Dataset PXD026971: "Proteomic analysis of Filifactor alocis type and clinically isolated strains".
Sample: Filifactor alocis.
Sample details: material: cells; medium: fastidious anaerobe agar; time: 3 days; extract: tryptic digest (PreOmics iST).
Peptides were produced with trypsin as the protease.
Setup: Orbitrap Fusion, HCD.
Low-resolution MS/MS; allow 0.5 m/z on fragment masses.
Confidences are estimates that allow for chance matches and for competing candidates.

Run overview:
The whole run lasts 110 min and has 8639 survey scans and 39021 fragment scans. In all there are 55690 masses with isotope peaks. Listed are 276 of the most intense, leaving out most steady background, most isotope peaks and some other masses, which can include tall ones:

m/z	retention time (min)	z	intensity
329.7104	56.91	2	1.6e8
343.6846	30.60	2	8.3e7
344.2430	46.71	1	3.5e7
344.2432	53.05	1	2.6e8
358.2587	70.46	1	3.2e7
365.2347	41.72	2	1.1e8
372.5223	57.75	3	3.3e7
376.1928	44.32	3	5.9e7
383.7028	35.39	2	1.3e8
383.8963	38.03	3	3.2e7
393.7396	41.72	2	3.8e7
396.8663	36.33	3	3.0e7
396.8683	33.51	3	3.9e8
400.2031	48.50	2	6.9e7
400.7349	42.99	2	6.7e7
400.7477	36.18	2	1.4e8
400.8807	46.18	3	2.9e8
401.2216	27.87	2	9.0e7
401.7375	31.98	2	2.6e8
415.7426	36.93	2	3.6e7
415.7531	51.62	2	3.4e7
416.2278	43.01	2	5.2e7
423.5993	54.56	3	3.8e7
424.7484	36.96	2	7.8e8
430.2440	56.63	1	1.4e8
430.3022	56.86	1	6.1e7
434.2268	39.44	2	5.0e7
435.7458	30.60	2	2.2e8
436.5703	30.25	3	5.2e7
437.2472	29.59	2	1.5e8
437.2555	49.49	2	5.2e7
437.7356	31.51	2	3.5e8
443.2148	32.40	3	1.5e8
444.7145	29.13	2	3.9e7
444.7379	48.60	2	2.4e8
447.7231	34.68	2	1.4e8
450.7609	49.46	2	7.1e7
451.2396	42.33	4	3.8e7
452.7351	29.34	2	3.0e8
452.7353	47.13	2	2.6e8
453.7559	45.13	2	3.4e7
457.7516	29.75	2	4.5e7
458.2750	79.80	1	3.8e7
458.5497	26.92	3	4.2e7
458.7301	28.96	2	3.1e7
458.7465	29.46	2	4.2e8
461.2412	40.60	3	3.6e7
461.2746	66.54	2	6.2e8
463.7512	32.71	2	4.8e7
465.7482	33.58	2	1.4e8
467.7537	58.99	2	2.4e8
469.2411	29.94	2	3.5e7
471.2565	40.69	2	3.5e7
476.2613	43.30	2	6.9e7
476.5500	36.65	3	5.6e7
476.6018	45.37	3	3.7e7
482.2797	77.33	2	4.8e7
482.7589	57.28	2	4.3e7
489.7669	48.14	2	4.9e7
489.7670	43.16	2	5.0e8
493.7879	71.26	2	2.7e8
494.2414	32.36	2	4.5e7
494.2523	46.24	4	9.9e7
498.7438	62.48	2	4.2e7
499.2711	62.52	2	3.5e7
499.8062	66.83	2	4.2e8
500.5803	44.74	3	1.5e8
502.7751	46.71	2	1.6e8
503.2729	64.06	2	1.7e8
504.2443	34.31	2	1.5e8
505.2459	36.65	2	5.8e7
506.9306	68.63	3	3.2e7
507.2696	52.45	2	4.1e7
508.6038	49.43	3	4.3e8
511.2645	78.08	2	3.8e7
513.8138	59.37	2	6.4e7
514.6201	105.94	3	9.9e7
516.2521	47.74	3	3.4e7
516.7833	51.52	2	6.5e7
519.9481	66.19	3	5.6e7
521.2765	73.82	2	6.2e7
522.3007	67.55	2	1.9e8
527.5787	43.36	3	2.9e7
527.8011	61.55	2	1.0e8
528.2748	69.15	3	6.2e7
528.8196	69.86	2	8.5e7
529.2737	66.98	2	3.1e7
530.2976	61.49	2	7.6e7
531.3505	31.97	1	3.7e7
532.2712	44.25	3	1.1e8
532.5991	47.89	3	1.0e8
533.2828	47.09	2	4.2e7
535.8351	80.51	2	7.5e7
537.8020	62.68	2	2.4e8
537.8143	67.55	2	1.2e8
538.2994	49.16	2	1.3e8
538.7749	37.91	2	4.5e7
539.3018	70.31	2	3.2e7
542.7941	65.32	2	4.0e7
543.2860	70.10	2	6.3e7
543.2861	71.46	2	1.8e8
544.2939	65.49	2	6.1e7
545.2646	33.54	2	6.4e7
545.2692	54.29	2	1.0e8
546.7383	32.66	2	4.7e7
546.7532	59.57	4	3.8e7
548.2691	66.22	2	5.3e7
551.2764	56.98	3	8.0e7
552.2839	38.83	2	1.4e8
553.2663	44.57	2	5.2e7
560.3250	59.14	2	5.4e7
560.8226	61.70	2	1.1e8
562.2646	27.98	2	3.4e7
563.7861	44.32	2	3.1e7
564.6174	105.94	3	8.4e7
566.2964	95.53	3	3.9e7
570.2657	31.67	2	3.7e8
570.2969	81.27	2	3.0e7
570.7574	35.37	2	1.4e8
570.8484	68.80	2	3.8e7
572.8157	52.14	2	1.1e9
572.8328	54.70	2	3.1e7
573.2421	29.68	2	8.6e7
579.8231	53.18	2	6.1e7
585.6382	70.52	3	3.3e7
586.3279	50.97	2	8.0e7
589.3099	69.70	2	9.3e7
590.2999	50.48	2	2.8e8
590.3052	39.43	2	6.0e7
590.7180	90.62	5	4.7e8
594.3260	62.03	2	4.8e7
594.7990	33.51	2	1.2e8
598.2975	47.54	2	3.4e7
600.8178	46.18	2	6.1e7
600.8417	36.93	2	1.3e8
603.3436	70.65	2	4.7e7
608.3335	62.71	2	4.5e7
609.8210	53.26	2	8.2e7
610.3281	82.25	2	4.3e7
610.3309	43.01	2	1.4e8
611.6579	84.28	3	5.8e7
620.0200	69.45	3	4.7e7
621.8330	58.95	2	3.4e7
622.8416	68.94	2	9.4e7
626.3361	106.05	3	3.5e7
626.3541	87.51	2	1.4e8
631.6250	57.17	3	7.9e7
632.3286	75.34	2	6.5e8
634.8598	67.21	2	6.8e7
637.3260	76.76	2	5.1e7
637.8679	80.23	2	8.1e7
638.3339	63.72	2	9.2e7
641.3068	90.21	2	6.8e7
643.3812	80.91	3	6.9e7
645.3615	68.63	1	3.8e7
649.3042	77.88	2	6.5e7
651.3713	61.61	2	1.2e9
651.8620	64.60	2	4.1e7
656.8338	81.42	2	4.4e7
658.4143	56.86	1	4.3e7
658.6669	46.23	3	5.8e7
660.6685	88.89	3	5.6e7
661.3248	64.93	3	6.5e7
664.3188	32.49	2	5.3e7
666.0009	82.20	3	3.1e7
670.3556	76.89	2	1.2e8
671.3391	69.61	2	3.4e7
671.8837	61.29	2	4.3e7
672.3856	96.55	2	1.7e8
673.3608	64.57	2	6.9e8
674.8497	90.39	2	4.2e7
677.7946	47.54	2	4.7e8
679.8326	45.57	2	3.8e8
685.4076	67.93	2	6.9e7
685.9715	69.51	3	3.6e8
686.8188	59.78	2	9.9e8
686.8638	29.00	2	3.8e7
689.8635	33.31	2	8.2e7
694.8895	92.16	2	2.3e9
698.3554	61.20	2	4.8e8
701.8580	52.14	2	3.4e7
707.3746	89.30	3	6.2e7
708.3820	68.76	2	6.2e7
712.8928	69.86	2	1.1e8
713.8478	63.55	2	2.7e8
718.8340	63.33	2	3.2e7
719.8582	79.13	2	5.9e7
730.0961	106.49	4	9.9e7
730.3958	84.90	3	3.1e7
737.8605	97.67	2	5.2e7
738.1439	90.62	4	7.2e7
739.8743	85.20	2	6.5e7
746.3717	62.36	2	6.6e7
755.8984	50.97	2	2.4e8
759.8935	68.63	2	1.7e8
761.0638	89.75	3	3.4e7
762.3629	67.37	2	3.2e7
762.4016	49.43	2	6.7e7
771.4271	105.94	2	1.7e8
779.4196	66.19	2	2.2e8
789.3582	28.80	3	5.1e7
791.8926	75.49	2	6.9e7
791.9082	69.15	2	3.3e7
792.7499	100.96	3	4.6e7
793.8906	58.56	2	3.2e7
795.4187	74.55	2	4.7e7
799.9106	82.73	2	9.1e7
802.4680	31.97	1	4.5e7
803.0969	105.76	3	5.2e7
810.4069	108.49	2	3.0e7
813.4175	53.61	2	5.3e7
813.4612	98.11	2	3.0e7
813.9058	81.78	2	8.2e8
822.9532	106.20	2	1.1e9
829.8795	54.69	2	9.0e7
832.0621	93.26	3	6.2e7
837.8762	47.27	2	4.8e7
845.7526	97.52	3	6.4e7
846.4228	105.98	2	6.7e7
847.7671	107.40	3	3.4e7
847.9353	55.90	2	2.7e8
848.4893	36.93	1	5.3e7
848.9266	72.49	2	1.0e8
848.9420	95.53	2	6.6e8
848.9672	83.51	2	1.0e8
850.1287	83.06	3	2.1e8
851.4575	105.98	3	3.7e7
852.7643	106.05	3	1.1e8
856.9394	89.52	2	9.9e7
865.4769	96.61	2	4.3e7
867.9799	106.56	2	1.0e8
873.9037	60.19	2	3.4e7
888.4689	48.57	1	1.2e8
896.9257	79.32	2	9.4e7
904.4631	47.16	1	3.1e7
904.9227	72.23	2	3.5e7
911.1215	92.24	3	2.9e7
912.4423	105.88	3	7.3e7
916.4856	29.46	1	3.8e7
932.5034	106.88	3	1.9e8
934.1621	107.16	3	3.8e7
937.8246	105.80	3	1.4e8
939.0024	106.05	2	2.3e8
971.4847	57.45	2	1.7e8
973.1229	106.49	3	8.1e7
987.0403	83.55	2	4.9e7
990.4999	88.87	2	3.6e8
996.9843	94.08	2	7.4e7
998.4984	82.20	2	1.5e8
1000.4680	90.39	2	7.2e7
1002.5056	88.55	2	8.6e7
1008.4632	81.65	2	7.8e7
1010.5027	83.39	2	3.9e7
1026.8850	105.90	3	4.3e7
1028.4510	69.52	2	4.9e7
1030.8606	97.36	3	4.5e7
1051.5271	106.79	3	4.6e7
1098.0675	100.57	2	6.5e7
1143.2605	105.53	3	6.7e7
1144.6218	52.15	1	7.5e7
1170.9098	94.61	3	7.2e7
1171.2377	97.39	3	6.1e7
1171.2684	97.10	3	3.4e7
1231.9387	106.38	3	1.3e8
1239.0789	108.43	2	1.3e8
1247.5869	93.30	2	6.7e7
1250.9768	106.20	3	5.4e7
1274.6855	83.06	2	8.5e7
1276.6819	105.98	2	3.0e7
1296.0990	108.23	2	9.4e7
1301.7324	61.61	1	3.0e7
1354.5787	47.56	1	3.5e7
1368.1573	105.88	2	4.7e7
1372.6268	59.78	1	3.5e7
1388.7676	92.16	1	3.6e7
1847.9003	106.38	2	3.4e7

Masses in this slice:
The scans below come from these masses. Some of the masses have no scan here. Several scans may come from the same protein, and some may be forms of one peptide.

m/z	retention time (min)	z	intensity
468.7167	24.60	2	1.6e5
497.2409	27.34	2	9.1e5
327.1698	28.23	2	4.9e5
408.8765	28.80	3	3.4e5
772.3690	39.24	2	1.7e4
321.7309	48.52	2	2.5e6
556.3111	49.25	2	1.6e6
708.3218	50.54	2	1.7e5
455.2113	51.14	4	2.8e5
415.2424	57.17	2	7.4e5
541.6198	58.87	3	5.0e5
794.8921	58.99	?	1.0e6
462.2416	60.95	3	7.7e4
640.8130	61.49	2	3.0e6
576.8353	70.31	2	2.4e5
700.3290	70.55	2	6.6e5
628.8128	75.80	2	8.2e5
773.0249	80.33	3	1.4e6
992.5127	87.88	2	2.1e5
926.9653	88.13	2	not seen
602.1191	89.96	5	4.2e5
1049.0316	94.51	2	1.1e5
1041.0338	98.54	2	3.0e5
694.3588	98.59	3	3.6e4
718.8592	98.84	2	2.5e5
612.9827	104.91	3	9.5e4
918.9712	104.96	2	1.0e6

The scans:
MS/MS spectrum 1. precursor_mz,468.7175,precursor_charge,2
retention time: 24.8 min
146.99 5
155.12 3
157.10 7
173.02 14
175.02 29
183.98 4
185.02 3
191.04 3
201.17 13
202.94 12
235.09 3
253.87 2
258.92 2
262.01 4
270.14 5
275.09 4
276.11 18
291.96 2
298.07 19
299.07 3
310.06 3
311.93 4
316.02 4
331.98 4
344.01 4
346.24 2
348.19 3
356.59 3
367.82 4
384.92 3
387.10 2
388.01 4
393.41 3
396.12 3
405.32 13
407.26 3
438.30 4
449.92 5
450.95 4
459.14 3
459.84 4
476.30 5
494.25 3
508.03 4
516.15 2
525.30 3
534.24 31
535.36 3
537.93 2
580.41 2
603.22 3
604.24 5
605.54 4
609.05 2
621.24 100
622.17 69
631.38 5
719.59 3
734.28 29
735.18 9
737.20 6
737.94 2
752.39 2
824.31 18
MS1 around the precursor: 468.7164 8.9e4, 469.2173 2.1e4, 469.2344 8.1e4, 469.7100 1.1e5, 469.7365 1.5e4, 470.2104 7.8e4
Peak assignments: 276.11 y2+ +TR, 405.32 y3+ +E, 534.24 y4+ +E, 621.24 y5+ +S, 734.28 y6+ +L, 202.94 b2+ +DS, 316.02 b3+ +L, 157.10 y1-H2O+, 516.15 y4-H2O+, 603.22 y5-H2O+, 604.24 y5-NH3+, 298.07 b3-H2O+, 175.02 y1+ or a2+, 535.36 y4+ 13C, 735.18 y6+ 13C
Peptide candidates:
* DSLSEETR 0.99

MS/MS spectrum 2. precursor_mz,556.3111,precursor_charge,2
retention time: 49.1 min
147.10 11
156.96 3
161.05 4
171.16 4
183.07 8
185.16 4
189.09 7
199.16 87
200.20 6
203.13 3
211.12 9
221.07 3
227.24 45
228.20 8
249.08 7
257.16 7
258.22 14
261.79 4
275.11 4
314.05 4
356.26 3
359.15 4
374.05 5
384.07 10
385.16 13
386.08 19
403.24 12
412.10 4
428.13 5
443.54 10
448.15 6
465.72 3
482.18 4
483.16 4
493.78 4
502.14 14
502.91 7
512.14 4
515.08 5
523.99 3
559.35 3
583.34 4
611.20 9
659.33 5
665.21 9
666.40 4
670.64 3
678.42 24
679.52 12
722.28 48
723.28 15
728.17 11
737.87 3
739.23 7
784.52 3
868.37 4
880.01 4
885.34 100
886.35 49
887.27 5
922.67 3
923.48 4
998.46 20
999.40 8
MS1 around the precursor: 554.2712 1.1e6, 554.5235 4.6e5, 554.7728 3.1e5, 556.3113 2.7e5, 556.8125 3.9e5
Peak assignments: 147.10 y1+ +K, 275.11 y2+ +Q, 403.24 y3+ +Q, 502.14 y4+ +V, 665.21 y5+ +Y, 722.28 y6+ +G, 885.34 y7+ +Y, 443.54 y7++, 998.46 y8+ +L, 227.24 b2+ +IL, 257.16 y2-H2O+, 385.16 y3-H2O+, 386.08 y3-NH3+, 868.37 y7-NH3+, 199.16 a2+, 666.40 y5+ 13C, 723.28 y6+ 13C, 886.35 y7+ 13C, 999.40 y8+ 13C
Peptide candidates:
* ILYGYVQQK 0.99

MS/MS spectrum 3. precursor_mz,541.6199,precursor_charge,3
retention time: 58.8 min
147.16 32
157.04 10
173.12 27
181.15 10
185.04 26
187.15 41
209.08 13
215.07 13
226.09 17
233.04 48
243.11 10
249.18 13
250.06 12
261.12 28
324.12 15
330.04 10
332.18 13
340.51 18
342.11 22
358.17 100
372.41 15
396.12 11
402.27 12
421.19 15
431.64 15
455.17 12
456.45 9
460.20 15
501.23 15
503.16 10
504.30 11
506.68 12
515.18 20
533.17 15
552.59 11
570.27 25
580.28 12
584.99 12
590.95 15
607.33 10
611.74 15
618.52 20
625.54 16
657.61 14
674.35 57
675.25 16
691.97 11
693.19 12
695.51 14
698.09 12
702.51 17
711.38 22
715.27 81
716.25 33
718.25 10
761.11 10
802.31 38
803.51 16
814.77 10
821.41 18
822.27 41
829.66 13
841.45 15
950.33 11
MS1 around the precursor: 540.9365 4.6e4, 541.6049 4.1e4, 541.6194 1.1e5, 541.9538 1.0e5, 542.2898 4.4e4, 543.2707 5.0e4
Peak assignments: 147.16 y1+ +K, 261.12 y2+ +N, 503.16 y4+ +EL, 715.27 y6+ +PD, 358.17 y6++, 802.31 y7+ +S, 215.07 b2+ +TL, 674.35 b6+, 821.41 b7+ +F, 625.54 b11++, 187.15 a2+, 675.25 b6+ 13C, 716.25 y6+ 13C
Peptide candidates:
* TLKPYAFSPDELNK 0.99

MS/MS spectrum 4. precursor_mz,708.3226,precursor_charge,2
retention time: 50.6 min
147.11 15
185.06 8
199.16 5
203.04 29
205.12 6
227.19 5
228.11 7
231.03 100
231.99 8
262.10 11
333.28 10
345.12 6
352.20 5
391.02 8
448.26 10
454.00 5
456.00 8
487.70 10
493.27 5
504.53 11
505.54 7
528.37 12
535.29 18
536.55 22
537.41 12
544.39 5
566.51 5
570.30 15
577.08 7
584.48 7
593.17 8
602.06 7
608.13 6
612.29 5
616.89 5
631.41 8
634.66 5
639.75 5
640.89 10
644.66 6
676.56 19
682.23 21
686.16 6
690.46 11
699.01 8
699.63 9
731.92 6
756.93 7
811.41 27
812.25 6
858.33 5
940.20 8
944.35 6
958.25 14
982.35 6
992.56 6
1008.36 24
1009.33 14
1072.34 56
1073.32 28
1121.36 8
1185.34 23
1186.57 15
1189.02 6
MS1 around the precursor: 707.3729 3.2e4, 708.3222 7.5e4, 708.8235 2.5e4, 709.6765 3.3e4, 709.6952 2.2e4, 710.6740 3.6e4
Peak assignments: 147.11 y1+ +K, 333.28 y3+ +SV, 448.26 y4+ +D, 535.29 y5+ +S, 682.23 y6+ +F, 811.41 y7+ +E, 958.25 y8+ +M[Oxidation], 1072.34 y9+ +N, 1185.34 y10+ +I, 593.17 y10++, 231.03 b2+ +TE, 228.11 y2-H2O+, 203.04 a2+, 699.63 precursor-H2O++, 812.25 y7+ 13C, 1073.32 y9+ 13C
Peptide candidates:
* TEINM[Oxidation]EFSDSVK 0.99

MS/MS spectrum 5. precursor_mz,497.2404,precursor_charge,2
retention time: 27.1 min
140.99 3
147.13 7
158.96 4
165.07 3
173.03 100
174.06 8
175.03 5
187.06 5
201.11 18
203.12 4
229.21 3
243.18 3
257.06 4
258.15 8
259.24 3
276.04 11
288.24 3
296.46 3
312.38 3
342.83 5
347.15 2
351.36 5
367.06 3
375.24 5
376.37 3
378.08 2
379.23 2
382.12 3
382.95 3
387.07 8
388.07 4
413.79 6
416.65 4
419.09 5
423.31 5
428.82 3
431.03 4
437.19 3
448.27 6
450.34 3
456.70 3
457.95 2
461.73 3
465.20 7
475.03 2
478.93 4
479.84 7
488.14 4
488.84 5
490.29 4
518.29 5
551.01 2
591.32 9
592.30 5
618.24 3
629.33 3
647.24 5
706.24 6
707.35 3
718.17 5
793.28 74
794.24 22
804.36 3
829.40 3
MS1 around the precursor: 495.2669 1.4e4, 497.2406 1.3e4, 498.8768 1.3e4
Peak assignments: 147.13 y1+ +K, 276.04 y2+ +E, 490.29 y4+ +DV, 591.32 y5+ +T, 706.24 y6+ +D, 793.28 y7+ +S, 201.11 b2+ +SI, 288.24 b3+ +S, 718.17 b7+, 258.15 y2-H2O+, 829.40 b8-H2O+, 173.03 a2+, 592.30 y5+ 13C, 794.24 y7+ 13C
Peptide candidates:
* SISDTDVEK 0.99

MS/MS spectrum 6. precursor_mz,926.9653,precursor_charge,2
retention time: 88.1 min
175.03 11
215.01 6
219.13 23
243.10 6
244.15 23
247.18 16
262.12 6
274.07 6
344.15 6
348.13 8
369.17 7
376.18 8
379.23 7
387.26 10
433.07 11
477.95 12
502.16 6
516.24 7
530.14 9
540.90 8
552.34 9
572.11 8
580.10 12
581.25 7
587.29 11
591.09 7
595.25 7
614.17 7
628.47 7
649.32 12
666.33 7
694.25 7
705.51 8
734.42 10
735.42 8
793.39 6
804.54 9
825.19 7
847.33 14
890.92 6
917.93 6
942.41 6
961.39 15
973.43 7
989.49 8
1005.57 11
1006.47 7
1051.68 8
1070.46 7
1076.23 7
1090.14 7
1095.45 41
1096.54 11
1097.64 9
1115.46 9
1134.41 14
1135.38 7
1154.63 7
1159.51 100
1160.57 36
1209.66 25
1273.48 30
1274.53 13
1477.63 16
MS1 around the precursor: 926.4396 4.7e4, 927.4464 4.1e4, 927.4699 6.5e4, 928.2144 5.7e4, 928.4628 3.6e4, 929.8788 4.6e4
Peak assignments: 175.03 y1+ +R, 274.07 y2+ +V, 387.26 y3+ +I, 516.24 y4+ +E, 587.29 y5+ +A, 734.42 y6+ +M[Oxidation], 847.33 y7+ +L, 961.39 y8+ +N, 1159.51 y10+ +PT, 1273.48 y11+ +N, 1477.63 y13+ +GF, 247.18 b2+ +VF, 376.18 b3+ +E, 433.07 b4+ +G, 580.10 b5+ +F, 694.25 b6+ +N, 369.17 y3-H2O+, 219.13 a2+, 348.13 a3+, 666.33 a6+, 917.93 precursor-H2O++, 1160.57 y10+ 13C, 1274.53 y11+ 13C
Peptide candidates:
* VFEGFNPTNLM[Oxidation]AEIVR 0.99

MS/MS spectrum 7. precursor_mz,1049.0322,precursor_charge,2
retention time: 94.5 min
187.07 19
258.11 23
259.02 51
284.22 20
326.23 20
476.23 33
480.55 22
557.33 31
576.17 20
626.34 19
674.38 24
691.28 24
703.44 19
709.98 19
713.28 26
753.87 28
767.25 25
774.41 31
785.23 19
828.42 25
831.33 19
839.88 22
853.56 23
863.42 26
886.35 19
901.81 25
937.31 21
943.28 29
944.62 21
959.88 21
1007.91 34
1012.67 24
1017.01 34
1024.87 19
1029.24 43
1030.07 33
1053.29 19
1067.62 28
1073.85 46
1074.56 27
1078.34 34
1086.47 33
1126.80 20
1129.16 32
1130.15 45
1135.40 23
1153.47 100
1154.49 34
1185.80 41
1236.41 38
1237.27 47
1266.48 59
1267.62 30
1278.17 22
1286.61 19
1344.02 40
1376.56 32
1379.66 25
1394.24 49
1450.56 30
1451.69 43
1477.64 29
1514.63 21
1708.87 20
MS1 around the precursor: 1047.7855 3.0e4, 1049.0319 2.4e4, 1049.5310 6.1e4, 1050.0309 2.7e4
Peak assignments: 476.23 y4+, 703.44 y6+ +NL, 774.41 y7+ +A, 937.31 y8+ +Y, 1153.47 y10+ +SE, 1266.48 y11+ +L, 1379.66 y12+ +L, 1450.56 y13+ +A, 863.42 y15++ +QM[Oxidation], 259.02 b4+, 831.33 b9+, 944.62 b10+ +L, 1135.40 y10-H2O+, 1376.56 b14-H2O+, 1708.87 y15-NH3+ or a17+, 1154.49 y10+ 13C, 1267.62 y11+ 13C
Peptide candidates:
* GGGSIQM[Oxidation]ALLSEYANLDTLK 0.99

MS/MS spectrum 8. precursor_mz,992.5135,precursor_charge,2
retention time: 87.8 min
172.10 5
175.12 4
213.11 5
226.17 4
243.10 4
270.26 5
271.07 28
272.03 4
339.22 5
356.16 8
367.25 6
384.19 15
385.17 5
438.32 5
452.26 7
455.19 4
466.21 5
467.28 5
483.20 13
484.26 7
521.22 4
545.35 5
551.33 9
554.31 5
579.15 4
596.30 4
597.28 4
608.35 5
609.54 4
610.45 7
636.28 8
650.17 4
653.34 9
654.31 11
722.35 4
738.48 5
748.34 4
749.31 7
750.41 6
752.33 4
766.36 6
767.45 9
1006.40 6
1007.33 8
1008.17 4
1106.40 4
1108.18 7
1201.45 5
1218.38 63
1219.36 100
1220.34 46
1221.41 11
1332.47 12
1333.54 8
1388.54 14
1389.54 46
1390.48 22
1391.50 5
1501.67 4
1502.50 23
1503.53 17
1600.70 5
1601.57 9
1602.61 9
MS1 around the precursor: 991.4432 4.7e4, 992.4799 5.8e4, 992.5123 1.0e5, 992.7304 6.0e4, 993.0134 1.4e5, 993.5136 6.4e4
Peak assignments: 175.12 y1+ +R, 521.22 y5+, 1006.40 y9+, 1218.38 y11+ +PD, 1388.54 y13+ +GL, 1501.67 y14+ +L, 1600.70 y15+ +V, 172.10 b2+ +GN, 271.07 b3+ +V, 384.19 b4+ +I, 483.20 b5+ +V, 596.30 b6+ +L, 653.34 b7+ +G, 766.36 b8+ +L, 1201.45 y11-NH3+, 367.25 b4-NH3+, 466.21 b5-NH3+, 579.15 b6-NH3+, 636.28 b7-NH3+, 749.31 b8-NH3+, 1332.47 b13-H2O+, 243.10 a3+, 356.16 a4+, 455.19 a5+, 738.48 a8+, 385.17 b4+ 13C, 1333.54 b13-H2O+ 13C
Peptide candidates:
* GNVIVLGLPDEENLSAGMR 0.99

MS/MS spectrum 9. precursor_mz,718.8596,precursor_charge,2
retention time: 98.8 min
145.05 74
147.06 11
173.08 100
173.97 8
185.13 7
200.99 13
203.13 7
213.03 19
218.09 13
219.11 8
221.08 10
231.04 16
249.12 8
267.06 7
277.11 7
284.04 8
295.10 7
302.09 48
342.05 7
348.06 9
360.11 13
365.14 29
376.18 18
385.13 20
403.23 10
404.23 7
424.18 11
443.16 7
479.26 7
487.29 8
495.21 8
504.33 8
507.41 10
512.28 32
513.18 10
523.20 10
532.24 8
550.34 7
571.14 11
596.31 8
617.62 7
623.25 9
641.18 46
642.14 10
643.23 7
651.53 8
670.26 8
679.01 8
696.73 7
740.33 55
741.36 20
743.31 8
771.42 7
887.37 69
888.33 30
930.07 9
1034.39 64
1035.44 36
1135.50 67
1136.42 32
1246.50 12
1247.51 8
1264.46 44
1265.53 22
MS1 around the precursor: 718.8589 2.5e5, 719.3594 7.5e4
Peak assignments: 147.06 y1+ +K, 218.09 y2+ +A, 365.14 y3+ +F, 512.28 y4+ +F, 641.18 y5+ +E, 740.33 y6+ +V, 887.37 y7+ +F, 1034.39 y8+ +F, 1135.50 y9+ +T, 1264.46 y10+ +E, 173.08 b2+ +TA, 302.09 b3+ +E, 403.23 b4+ +T, 550.34 b5+ +F, 200.99 y2-NH3+, 348.06 y3-NH3+, 495.21 y4-NH3+, 623.25 y5-H2O+, 1246.50 y10-H2O+, 284.04 b3-H2O+, 385.13 b4-H2O+, 532.24 b5-H2O+, 145.05 a2+, 513.18 y4+ 13C, 642.14 y5+ 13C, 741.36 y6+ 13C, 888.33 y7+ 13C, 1035.44 y8+ 13C, 1136.42 y9+ 13C, 1265.53 y10+ 13C
Peptide candidates:
* TAETFFVEFFAK 0.99

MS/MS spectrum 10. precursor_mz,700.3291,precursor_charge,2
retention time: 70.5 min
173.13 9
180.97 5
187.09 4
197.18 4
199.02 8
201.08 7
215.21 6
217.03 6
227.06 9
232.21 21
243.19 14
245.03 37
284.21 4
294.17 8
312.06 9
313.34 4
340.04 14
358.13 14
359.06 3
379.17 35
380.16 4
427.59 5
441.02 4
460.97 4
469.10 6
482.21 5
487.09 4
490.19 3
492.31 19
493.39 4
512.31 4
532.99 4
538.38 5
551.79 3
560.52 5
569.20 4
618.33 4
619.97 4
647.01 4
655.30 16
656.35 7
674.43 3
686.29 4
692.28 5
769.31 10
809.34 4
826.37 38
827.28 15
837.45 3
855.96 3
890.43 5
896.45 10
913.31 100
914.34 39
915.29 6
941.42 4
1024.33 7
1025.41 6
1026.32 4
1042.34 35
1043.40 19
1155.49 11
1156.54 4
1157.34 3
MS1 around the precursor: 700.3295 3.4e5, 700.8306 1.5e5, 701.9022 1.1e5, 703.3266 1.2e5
Peak assignments: 232.21 y2+ +GR, 379.17 y3+ +F, 492.31 y4+ +L, 655.30 y5+ +Y, 769.31 y6+ +N, 826.37 y7+ +G, 913.31 y8+ +S, 1042.34 y9+ +E, 1155.49 y10+ +L, 245.03 b2+ +ED, 358.13 b3+ +L, 487.09 b4+ +E, 809.34 y7-NH3+, 896.45 y8-NH3+, 227.06 b2-H2O+, 340.04 b3-H2O+, 469.10 b4-H2O+, 890.43 b8-H2O+, 217.03 a2+, 359.06 b3+ 13C, 380.16 y3+ 13C, 493.39 y4+ 13C, 656.35 y5+ 13C, 827.28 y7+ 13C, 914.34 y8+ 13C, 1043.40 y9+ 13C, 1156.54 y10+ 13C
Peptide candidates:
* EDLESGNYLFGR 0.99

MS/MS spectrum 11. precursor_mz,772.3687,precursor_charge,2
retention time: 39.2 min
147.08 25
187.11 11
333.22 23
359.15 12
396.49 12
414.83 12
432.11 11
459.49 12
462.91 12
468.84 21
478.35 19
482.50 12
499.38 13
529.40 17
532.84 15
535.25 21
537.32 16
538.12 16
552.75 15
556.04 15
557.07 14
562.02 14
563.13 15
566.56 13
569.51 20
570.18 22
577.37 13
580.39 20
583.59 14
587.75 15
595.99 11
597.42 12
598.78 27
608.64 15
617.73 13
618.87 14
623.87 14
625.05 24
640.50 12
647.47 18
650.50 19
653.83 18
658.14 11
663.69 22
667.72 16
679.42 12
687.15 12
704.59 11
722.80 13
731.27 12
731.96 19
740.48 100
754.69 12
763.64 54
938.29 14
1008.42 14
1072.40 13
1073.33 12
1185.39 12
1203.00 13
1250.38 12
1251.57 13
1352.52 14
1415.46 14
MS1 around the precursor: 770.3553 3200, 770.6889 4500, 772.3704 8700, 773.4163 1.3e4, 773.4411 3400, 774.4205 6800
Against scan 4, this peptide measures about 128.09 Da heavier. Shared peaks include that scan's y1+, y3+, y5+, y9+ and y10+. Moved by the same mass: scan 4's b2+ to 359.15 (b3+ here).
Peak assignments: 147.08 y1+ +K, 333.22 y3+ +SV, 535.25 y5+ +SD, 1072.40 y9+, 1185.39 y10+ +I, 1415.46 y12+ +TE, 359.15 b3+ +KTE, 763.64 precursor-H2O++
Peptide candidates:
* KTEINM[Oxidation]EFSDSVK 0.80
* another sequence or form 0.20

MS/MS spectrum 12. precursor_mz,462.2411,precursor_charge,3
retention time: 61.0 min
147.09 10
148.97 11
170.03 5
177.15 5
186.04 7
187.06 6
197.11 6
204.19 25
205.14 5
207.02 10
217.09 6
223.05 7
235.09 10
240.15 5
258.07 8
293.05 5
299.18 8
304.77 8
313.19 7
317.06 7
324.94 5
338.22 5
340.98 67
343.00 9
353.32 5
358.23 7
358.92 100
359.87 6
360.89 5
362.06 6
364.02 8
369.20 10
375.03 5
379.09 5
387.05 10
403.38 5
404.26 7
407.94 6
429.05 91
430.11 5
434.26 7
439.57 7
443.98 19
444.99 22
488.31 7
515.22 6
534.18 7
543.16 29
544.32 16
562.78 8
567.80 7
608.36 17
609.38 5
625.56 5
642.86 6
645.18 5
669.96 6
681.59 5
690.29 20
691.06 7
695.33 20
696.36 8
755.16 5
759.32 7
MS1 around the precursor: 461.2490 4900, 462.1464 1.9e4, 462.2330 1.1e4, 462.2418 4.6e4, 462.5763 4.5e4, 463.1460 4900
Peak assignments: 147.09 y1+ +K, 204.19 y2+ +G, 317.06 y3+ +I, 404.26 y4+ +S, 608.36 y6+ +FG, 304.77 y6++, 695.33 y7+ +S, 258.07 b2+ +KE, 387.05 b3+ +E, 443.98 b4+ +G, 543.16 b5+ +V, 690.29 b6+ +F, 369.20 b3-H2O+, 358.92 a3+, 609.38 y6+ 13C, 696.36 y7+ 13C
Peptide candidates:
* KEEGVFSFGSIGK 0.99

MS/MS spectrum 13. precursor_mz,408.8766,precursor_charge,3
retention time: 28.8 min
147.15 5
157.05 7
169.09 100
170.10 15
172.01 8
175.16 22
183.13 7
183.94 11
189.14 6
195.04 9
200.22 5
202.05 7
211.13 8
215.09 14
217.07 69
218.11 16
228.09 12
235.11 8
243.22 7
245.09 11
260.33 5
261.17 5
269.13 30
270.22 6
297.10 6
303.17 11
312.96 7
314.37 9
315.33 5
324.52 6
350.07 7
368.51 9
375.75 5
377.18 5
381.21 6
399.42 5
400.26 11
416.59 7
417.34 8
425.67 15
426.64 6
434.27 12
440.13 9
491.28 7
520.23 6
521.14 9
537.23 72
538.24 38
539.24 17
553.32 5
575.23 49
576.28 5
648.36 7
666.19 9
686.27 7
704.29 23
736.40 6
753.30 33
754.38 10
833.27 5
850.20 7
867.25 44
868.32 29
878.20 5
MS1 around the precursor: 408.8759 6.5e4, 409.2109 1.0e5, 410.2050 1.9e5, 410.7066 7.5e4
Peak assignments: 175.16 y1+ +R, 303.17 y2+ +Q, 440.13 y3+ +H, 537.23 y4+ +P, 269.13 y4++, 666.19 y5+ +E, 753.30 y6+ +S, 377.18 y6++, 867.25 y7+ +N, 434.27 y7++, 245.09 b2+ +LM, 157.05 y1-H2O+, 520.23 y4-NH3+, 217.07 a2+, 425.67 y7-NH3++ or y7-H2O++, 754.38 y6+ 13C, 868.32 y7+ 13C
Peptide candidates:
* LMINSEPHQR 0.98

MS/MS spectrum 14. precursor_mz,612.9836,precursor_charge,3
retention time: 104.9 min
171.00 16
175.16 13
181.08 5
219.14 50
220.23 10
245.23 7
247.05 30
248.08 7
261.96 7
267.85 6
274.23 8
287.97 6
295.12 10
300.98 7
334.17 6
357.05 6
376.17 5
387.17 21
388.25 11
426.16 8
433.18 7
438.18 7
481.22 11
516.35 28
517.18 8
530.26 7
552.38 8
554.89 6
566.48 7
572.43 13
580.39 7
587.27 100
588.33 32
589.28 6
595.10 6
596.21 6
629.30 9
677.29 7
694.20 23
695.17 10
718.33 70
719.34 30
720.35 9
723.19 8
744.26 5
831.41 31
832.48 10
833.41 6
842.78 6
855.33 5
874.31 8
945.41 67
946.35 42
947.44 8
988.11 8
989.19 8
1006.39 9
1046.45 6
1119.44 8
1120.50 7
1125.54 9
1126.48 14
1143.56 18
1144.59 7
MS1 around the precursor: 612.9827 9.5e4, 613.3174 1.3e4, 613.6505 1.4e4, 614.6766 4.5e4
Compared with scan 6, this peptide measures about 15.99 Da lighter. Shared peaks include that scan's b3+, b4+, b6+, y1+, y2+, y3+, y4+ and y5+. Moved by the same mass: scan 6's y6+ to 718.33, y7+ to 831.41, y8+ to 945.41, y10+ to 1143.56.
Peak assignments: 175.16 y1+ +R, 274.23 y2+ +V, 387.17 y3+ +I, 516.35 y4+ +E, 587.27 y5+ +A, 718.33 y6+ +M, 831.41 y7+ +L, 945.41 y8+ +N, 1046.45 y9+ +T, 1143.56 y10+ +P, 572.43 y10++, 629.30 y11++ +N, 247.05 b2+ +VF, 376.17 b3+ +E, 433.18 b4+ +G, 694.20 b6+ +FN, 1006.39 b9+ +PTN, 1119.44 b10+ +L, 1125.54 y10-H2O+, 1126.48 y10-NH3+, 677.29 b6-NH3+, 874.31 b8-H2O+, 219.14 a2+, 517.18 y4+ 13C, 588.33 y5+ 13C, 695.17 b6+ 13C, 719.34 y6+ 13C, 832.48 y7+ 13C, 946.35 y8+ 13C, 1120.50 b10+ 13C, 1144.59 y10+ 13C
Peptide candidates:
* VFEGFNPTNLMAEIVR 0.99

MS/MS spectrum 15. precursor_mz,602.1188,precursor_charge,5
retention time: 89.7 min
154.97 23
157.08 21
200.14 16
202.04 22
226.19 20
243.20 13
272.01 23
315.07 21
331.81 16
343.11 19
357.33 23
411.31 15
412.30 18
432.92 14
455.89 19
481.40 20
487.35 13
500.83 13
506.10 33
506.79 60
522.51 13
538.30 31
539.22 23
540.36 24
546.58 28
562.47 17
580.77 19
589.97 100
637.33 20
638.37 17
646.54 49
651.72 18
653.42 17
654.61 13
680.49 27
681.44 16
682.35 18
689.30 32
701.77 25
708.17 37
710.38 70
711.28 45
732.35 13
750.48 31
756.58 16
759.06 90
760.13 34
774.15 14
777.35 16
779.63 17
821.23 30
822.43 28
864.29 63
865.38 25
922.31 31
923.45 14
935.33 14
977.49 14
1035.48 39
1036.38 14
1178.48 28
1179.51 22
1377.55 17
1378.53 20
Peak assignments: none
Peptide candidates: no reliable match

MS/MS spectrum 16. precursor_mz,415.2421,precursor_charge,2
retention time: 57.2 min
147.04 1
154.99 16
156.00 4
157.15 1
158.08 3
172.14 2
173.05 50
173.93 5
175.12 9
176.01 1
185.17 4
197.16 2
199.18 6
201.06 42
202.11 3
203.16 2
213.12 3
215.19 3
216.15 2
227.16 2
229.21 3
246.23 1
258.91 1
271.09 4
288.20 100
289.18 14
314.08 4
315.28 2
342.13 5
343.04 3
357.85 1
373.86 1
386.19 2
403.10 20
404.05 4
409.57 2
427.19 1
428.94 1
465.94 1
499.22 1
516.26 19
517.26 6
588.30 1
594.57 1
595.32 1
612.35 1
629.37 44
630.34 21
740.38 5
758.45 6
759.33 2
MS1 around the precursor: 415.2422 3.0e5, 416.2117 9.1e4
Peak assignments: 175.12 y1+ +R, 288.20 y2+ +I, 403.10 y3+ +D, 516.26 y4+ +L, 629.37 y5+ +L, 758.45 y6+ +E, 201.06 b2+ +AE, 314.08 b3+ +L, 158.08 y1-NH3+, 271.09 y2-NH3+, 386.19 y3-NH3+, 740.38 y6-H2O+, 173.05 a2+, 404.05 y3+ 13C, 517.26 y4+ 13C, 630.34 y5+ 13C, 759.33 y6+ 13C
Peptide candidates:
* AELLDIR 0.99

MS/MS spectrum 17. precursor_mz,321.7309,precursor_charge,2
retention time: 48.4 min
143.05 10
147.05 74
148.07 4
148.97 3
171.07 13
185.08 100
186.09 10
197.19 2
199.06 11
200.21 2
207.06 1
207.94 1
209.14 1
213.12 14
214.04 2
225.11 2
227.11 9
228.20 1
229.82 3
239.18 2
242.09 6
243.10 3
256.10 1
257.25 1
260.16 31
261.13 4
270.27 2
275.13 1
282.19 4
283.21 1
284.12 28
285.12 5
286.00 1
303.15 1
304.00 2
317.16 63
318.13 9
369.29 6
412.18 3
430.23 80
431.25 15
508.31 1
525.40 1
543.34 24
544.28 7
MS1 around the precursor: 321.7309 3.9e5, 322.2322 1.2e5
Peak assignments: none
Peptide candidates: none found

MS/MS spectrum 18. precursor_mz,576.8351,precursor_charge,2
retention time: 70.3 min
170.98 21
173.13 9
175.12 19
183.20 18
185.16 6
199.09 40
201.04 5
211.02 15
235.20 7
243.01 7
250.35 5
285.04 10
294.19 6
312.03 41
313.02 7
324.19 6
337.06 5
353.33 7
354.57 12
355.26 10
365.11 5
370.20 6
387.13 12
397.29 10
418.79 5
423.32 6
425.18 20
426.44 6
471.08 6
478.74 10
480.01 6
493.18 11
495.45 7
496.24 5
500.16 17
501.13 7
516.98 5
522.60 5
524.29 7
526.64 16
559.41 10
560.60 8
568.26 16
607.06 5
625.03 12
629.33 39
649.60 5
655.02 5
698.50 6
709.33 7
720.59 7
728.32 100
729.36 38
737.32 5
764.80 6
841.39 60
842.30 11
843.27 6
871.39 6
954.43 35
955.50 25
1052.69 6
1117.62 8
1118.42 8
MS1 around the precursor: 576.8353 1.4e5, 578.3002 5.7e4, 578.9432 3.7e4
Peak assignments: 175.12 y1+ +R, 387.13 y3+ +PD, 500.16 y4+ +I, 629.33 y5+ +E, 728.32 y6+ +V, 841.39 y7+ +I, 954.43 y8+ +L, 526.64 y9++ +P, 199.09 b2+ +TP, 312.03 b3+ +L, 425.18 b4+ +I, 524.29 b5+ +V, 370.20 y3-NH3+, 294.19 b3-H2O+, 170.98 a2+, 397.29 a4+, 501.13 y4+ 13C, 729.36 y6+ 13C, 842.30 y7+ 13C, 955.50 y8+ 13C
Peptide candidates:
* TPLIVEIPDR 0.99

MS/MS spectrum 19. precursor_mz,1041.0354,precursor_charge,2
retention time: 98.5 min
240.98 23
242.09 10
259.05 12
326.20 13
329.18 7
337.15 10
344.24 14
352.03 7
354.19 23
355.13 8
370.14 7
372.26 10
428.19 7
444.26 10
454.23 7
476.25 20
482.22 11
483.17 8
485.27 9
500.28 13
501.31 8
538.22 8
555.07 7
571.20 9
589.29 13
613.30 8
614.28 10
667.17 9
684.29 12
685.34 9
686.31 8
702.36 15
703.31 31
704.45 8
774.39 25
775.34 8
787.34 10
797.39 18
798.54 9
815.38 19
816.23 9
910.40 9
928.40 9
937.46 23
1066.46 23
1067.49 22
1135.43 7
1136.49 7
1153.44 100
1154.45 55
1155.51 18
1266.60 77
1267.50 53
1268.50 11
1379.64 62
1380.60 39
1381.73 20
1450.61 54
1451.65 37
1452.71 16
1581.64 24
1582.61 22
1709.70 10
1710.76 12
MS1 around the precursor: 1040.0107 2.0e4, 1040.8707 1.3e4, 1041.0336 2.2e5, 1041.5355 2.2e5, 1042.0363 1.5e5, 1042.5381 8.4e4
Against scan 7, the neutral mass is about 15.99 Da lighter. Shared peaks include that scan's y4+, y6+, y7+, y8+, y10+, y11+, y12+ and y13+. Shifted by that mass: that scan's b9+ to 815.38, b10+ to 928.40.
Peak assignments: 476.25 y4+, 589.29 y5+ +L, 703.31 y6+ +N, 774.39 y7+ +A, 937.46 y8+ +Y, 1066.46 y9+ +E, 1153.44 y10+ +S, 1266.60 y11+ +L, 1379.64 y12+ +L, 1450.61 y13+ +A, 1581.64 y14+ +M, 1709.70 y15+ +Q, 259.05 b4+, 372.26 b5+ +I, 500.28 b6+ +Q, 702.36 b8+ +MA, 815.38 b9+ +L, 928.40 b10+ +L, 571.20 y5-H2O+, 1135.43 y10-H2O+, 240.98 b4-H2O+, 354.19 b5-H2O+, 482.22 b6-H2O+, 613.30 b7-H2O+, 614.28 b7-NH3+, 684.29 b8-H2O+, 797.39 b9-H2O+, 910.40 b10-H2O+, 787.34 a9+, 344.24 y3-NH3+ or a5+, 704.45 y6+ 13C, 775.34 y7+ 13C, 798.54 b9-H2O+ 13C, 816.23 b9+ 13C, 1154.45 y10+ 13C, 1267.50 y11+ 13C, 1380.60 y12+ 13C, 1451.65 y13+ 13C, 1582.61 y14+ 13C, 1710.76 y15+ 13C
Peptide candidates:
* GGGSIQMALLSEYANLDTLK 0.99

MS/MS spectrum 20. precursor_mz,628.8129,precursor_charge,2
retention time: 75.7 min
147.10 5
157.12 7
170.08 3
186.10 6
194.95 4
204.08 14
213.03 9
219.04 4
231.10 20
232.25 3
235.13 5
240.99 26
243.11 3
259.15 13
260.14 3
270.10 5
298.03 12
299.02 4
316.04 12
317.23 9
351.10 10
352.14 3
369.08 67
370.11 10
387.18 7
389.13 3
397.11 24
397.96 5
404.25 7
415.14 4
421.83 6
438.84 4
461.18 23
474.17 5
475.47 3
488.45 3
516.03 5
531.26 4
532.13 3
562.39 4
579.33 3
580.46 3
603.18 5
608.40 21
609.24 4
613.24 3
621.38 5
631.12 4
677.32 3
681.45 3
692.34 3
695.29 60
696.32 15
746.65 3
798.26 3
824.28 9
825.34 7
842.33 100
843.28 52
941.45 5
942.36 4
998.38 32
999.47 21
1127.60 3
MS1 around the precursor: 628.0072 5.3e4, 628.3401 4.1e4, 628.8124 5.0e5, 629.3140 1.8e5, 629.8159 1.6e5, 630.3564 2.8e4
Relative to scan 12, the neutral mass is about 128.09 Da lighter. The peaks in common include that scan's y1+, y2+, y4+, y6+ and y7+. Moved by the same mass: that scan's b3+ to 259.15 (b2+ here), b4+ to 316.04 (b3+ here), b5+ to 415.14 (b4+ here), b6+ to 562.39 (b5+ here).
Peak assignments: 147.10 y1+ +K, 204.08 y2+ +G, 404.25 y4+ +SI, 461.18 y5+ +G, 608.40 y6+ +F, 695.29 y7+ +S, 842.33 y8+ +F, 421.83 y8++, 941.45 y9+ +V, 998.38 y10+ +G, 1127.60 y11+ +E, 259.15 b2+ +EE, 316.04 b3+ +G, 415.14 b4+ +V, 562.39 b5+ +F, 186.10 y2-H2O+, 677.32 y7-H2O+, 824.28 y8-H2O+, 240.99 b2-H2O+, 298.03 b3-H2O+, 397.11 b4-H2O+, 631.12 b6-H2O+, 231.10 a2+, 397.96 b4-H2O+ 13C, 609.24 y6+ 13C, 696.32 y7+ 13C, 843.28 y8+ 13C, 942.36 y9+ 13C, 999.47 y10+ 13C
Peptide candidates:
* EEGVFSFGSIGK 0.99

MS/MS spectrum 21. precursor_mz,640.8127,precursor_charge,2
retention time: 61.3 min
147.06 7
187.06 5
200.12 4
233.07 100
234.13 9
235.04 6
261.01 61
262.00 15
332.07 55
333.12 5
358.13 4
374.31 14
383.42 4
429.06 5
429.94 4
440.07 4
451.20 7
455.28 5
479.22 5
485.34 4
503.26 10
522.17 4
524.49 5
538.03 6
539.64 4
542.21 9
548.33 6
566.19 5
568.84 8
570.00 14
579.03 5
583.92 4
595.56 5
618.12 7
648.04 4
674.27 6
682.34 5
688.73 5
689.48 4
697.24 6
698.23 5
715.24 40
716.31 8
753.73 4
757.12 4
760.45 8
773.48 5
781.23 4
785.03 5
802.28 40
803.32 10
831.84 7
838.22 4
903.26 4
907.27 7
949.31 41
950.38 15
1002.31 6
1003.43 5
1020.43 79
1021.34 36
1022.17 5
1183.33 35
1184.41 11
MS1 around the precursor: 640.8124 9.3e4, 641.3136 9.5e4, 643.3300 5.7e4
Compared with scan 3, the neutral mass is about 342.23 Da lighter. Shared peaks include scan 3's y1+, y4+, y6+, y6++ and y7+. Shifted by that mass: that scan's b6+ to 332.07 (b3+ here), b7+ to 479.22 (b4+ here).
Peak assignments: 147.06 y1+ +K, 374.31 y3+ +LN, 503.26 y4+ +E, 618.12 y5+ +D, 715.24 y6+ +P, 358.13 y6++, 802.28 y7+ +S, 949.31 y8+ +F, 1020.43 y9+ +A, 1183.33 y10+ +Y, 332.07 b3+ +PYA, 479.22 b4+ +F, 566.19 b5+ +S, 907.27 b8+ +PDE, 697.24 y6-H2O+, 233.07 a2+, 451.20 a4+, 261.01 y2+ or b2+, 716.31 y6+ 13C, 803.32 y7+ 13C, 950.38 y8+ 13C, 1021.34 y9+ 13C, 1184.41 y10+ 13C
Peptide candidates:
* PYAFSPDELNK 0.99

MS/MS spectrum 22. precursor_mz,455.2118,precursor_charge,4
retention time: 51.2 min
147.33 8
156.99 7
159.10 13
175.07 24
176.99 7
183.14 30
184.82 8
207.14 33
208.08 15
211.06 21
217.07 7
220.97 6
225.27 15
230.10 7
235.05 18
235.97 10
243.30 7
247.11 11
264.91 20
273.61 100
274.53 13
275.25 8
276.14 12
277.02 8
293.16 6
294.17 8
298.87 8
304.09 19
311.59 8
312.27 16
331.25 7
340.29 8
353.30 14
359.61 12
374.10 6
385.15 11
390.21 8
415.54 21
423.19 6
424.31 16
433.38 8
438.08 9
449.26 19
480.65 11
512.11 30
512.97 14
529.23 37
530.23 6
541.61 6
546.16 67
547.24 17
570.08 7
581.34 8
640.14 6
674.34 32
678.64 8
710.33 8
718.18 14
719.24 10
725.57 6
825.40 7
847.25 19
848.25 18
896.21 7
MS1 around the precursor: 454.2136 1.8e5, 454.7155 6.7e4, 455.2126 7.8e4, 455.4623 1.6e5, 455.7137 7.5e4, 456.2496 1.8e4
Peak assignments: 175.07 y1+ +R, 312.27 y2+ +H, 449.26 y3+ +H, 225.27 y3++, 546.16 y4+ +P, 273.61 y4++, 331.25 y5++ +D, 718.18 y6+ +G, 359.61 y6++, 847.25 y7+ +E, 424.31 y7++, 480.65 y8++ +I, 529.23 y9++ +P, 353.30 y9+++, 293.16 b2+ +EY, 438.08 b3-H2O+, 541.61 b9-H2O++, 264.91 a2+, 547.24 y4+ 13C
Peptide candidates:
* EYYGTFPIEGDPHHR 0.99

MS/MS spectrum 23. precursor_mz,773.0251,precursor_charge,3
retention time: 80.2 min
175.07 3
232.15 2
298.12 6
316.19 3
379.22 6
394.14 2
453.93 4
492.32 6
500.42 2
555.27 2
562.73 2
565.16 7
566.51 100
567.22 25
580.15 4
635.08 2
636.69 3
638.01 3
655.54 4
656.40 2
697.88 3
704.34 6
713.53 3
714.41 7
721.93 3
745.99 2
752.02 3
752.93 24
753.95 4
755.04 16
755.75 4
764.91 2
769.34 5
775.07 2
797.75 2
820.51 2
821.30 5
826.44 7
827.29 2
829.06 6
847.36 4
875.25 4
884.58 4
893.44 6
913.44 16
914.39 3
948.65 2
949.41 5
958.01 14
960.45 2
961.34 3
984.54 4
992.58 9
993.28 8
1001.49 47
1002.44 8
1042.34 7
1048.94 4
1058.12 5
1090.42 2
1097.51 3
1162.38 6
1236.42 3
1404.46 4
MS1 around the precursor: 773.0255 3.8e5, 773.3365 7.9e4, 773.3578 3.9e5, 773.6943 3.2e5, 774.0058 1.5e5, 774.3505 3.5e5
Compared with scan 10, this peptide measures about 917.41 Da heavier. Shared peaks include that scan's y2+, y3+, y4+, y6+, y7+ and y8+. Moved by the same mass: scan 10's b2+ to 1162.38 (b10+ here).
Peak assignments: 232.15 y2+ +GR, 379.22 y3+ +F, 492.32 y4+ +L, 769.34 y6+ +NY, 826.44 y7+ +G, 913.44 y8+ +S, 829.06 y14++, 893.44 y15++ +E, 958.01 y16++ +E, 1001.49 y17++ +S, 1058.12 y18++ +L, 316.19 b3+ +DSL, 1162.38 b10+, 775.07 b14++, 992.58 y17-H2O++, 298.12 b3-H2O+, 827.29 y7+ 13C, 914.39 y8+ 13C
Peptide candidates:
* DSLSEETREDLESGNYLFGR 0.99

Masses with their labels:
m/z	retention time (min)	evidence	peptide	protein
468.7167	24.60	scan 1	DSLSEETR	Peptidase, M20/M25/M40 family (D6GTB8)
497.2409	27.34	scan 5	SISDTDVEK	Peptidase, M20/M25/M40 family (D6GTB8)
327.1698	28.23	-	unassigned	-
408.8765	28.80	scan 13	LMINSEPHQR	Peptidase, M20/M25/M40 family (D6GTB8)
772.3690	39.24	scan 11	KTEINM[Oxidation]EFSDSVK (uncertain)	Peptidase, M20/M25/M40 family (D6GTB8), if the peptide is right
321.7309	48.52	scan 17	unassigned	-
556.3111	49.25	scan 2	ILYGYVQQK	Peptidase, M20/M25/M40 family (D6GTB8)
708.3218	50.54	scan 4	TEINM[Oxidation]EFSDSVK	Peptidase, M20/M25/M40 family (D6GTB8)
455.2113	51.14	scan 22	EYYGTFPIEGDPHHR	Peptidase, M20/M25/M40 family (D6GTB8)
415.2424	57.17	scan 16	AELLDIR	ATP synthase, subunit F (D6GT61)
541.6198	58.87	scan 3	TLKPYAFSPDELNK	Peptidase, M20/M25/M40 family (D6GTB8)
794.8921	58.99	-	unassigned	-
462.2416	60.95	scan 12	KEEGVFSFGSIGK	Peptidase, M20/M25/M40 family (D6GTB8)
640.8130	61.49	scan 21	PYAFSPDELNK	Peptidase, M20/M25/M40 family (D6GTB8)
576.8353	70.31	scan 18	TPLIVEIPDR	ATP synthase, subunit F (D6GT61)
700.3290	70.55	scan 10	EDLESGNYLFGR	Peptidase, M20/M25/M40 family (D6GTB8)
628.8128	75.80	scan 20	EEGVFSFGSIGK	Peptidase, M20/M25/M40 family (D6GTB8)
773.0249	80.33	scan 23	DSLSEETREDLESGNYLFGR	Peptidase, M20/M25/M40 family (D6GTB8)
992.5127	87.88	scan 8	GNVIVLGLPDEENLSAGMR	Peptidase, M20/M25/M40 family (D6GTB8)
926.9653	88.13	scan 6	VFEGFNPTNLM[Oxidation]AEIVR	Peptidase, M20/M25/M40 family (D6GTB8)
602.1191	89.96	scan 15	unassigned	-
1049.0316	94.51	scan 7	GGGSIQM[Oxidation]ALLSEYANLDTLK	Peptidase, M20/M25/M40 family (D6GTB8)
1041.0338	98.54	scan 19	GGGSIQMALLSEYANLDTLK	Peptidase, M20/M25/M40 family (D6GTB8)
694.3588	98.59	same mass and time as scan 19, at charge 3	GGGSIQMALLSEYANLDTLK	Peptidase, M20/M25/M40 family (D6GTB8)
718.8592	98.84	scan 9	TAETFFVEFFAK	Peptidase, M20/M25/M40 family (D6GTB8)
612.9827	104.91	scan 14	VFEGFNPTNLMAEIVR	Peptidase, M20/M25/M40 family (D6GTB8)
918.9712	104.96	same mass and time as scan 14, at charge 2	VFEGFNPTNLMAEIVR	Peptidase, M20/M25/M40 family (D6GTB8)

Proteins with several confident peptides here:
- Scans 1, 2, 3, 4, 5, 6, 7, 8, 9, 10, 12, 13, 14, 19, 20, 21, 22 and 23: 16 peptides of Peptidase, M20/M25/M40 family (HMPREF0389_01356, D6GTB8). These scans cover residues 9-38, 47-61, 92-105, 112-131, 138-176, 195-204, 207-219, 236-251 and 253-264 of its 546 residues. Scan 11 may belong here too.
- Scans 16 and 18: 2 peptides of ATP synthase, subunit F (HMPREF0389_01299, D6GT61). These scans cover residues 60-66 and 71-80 of its 102 residues.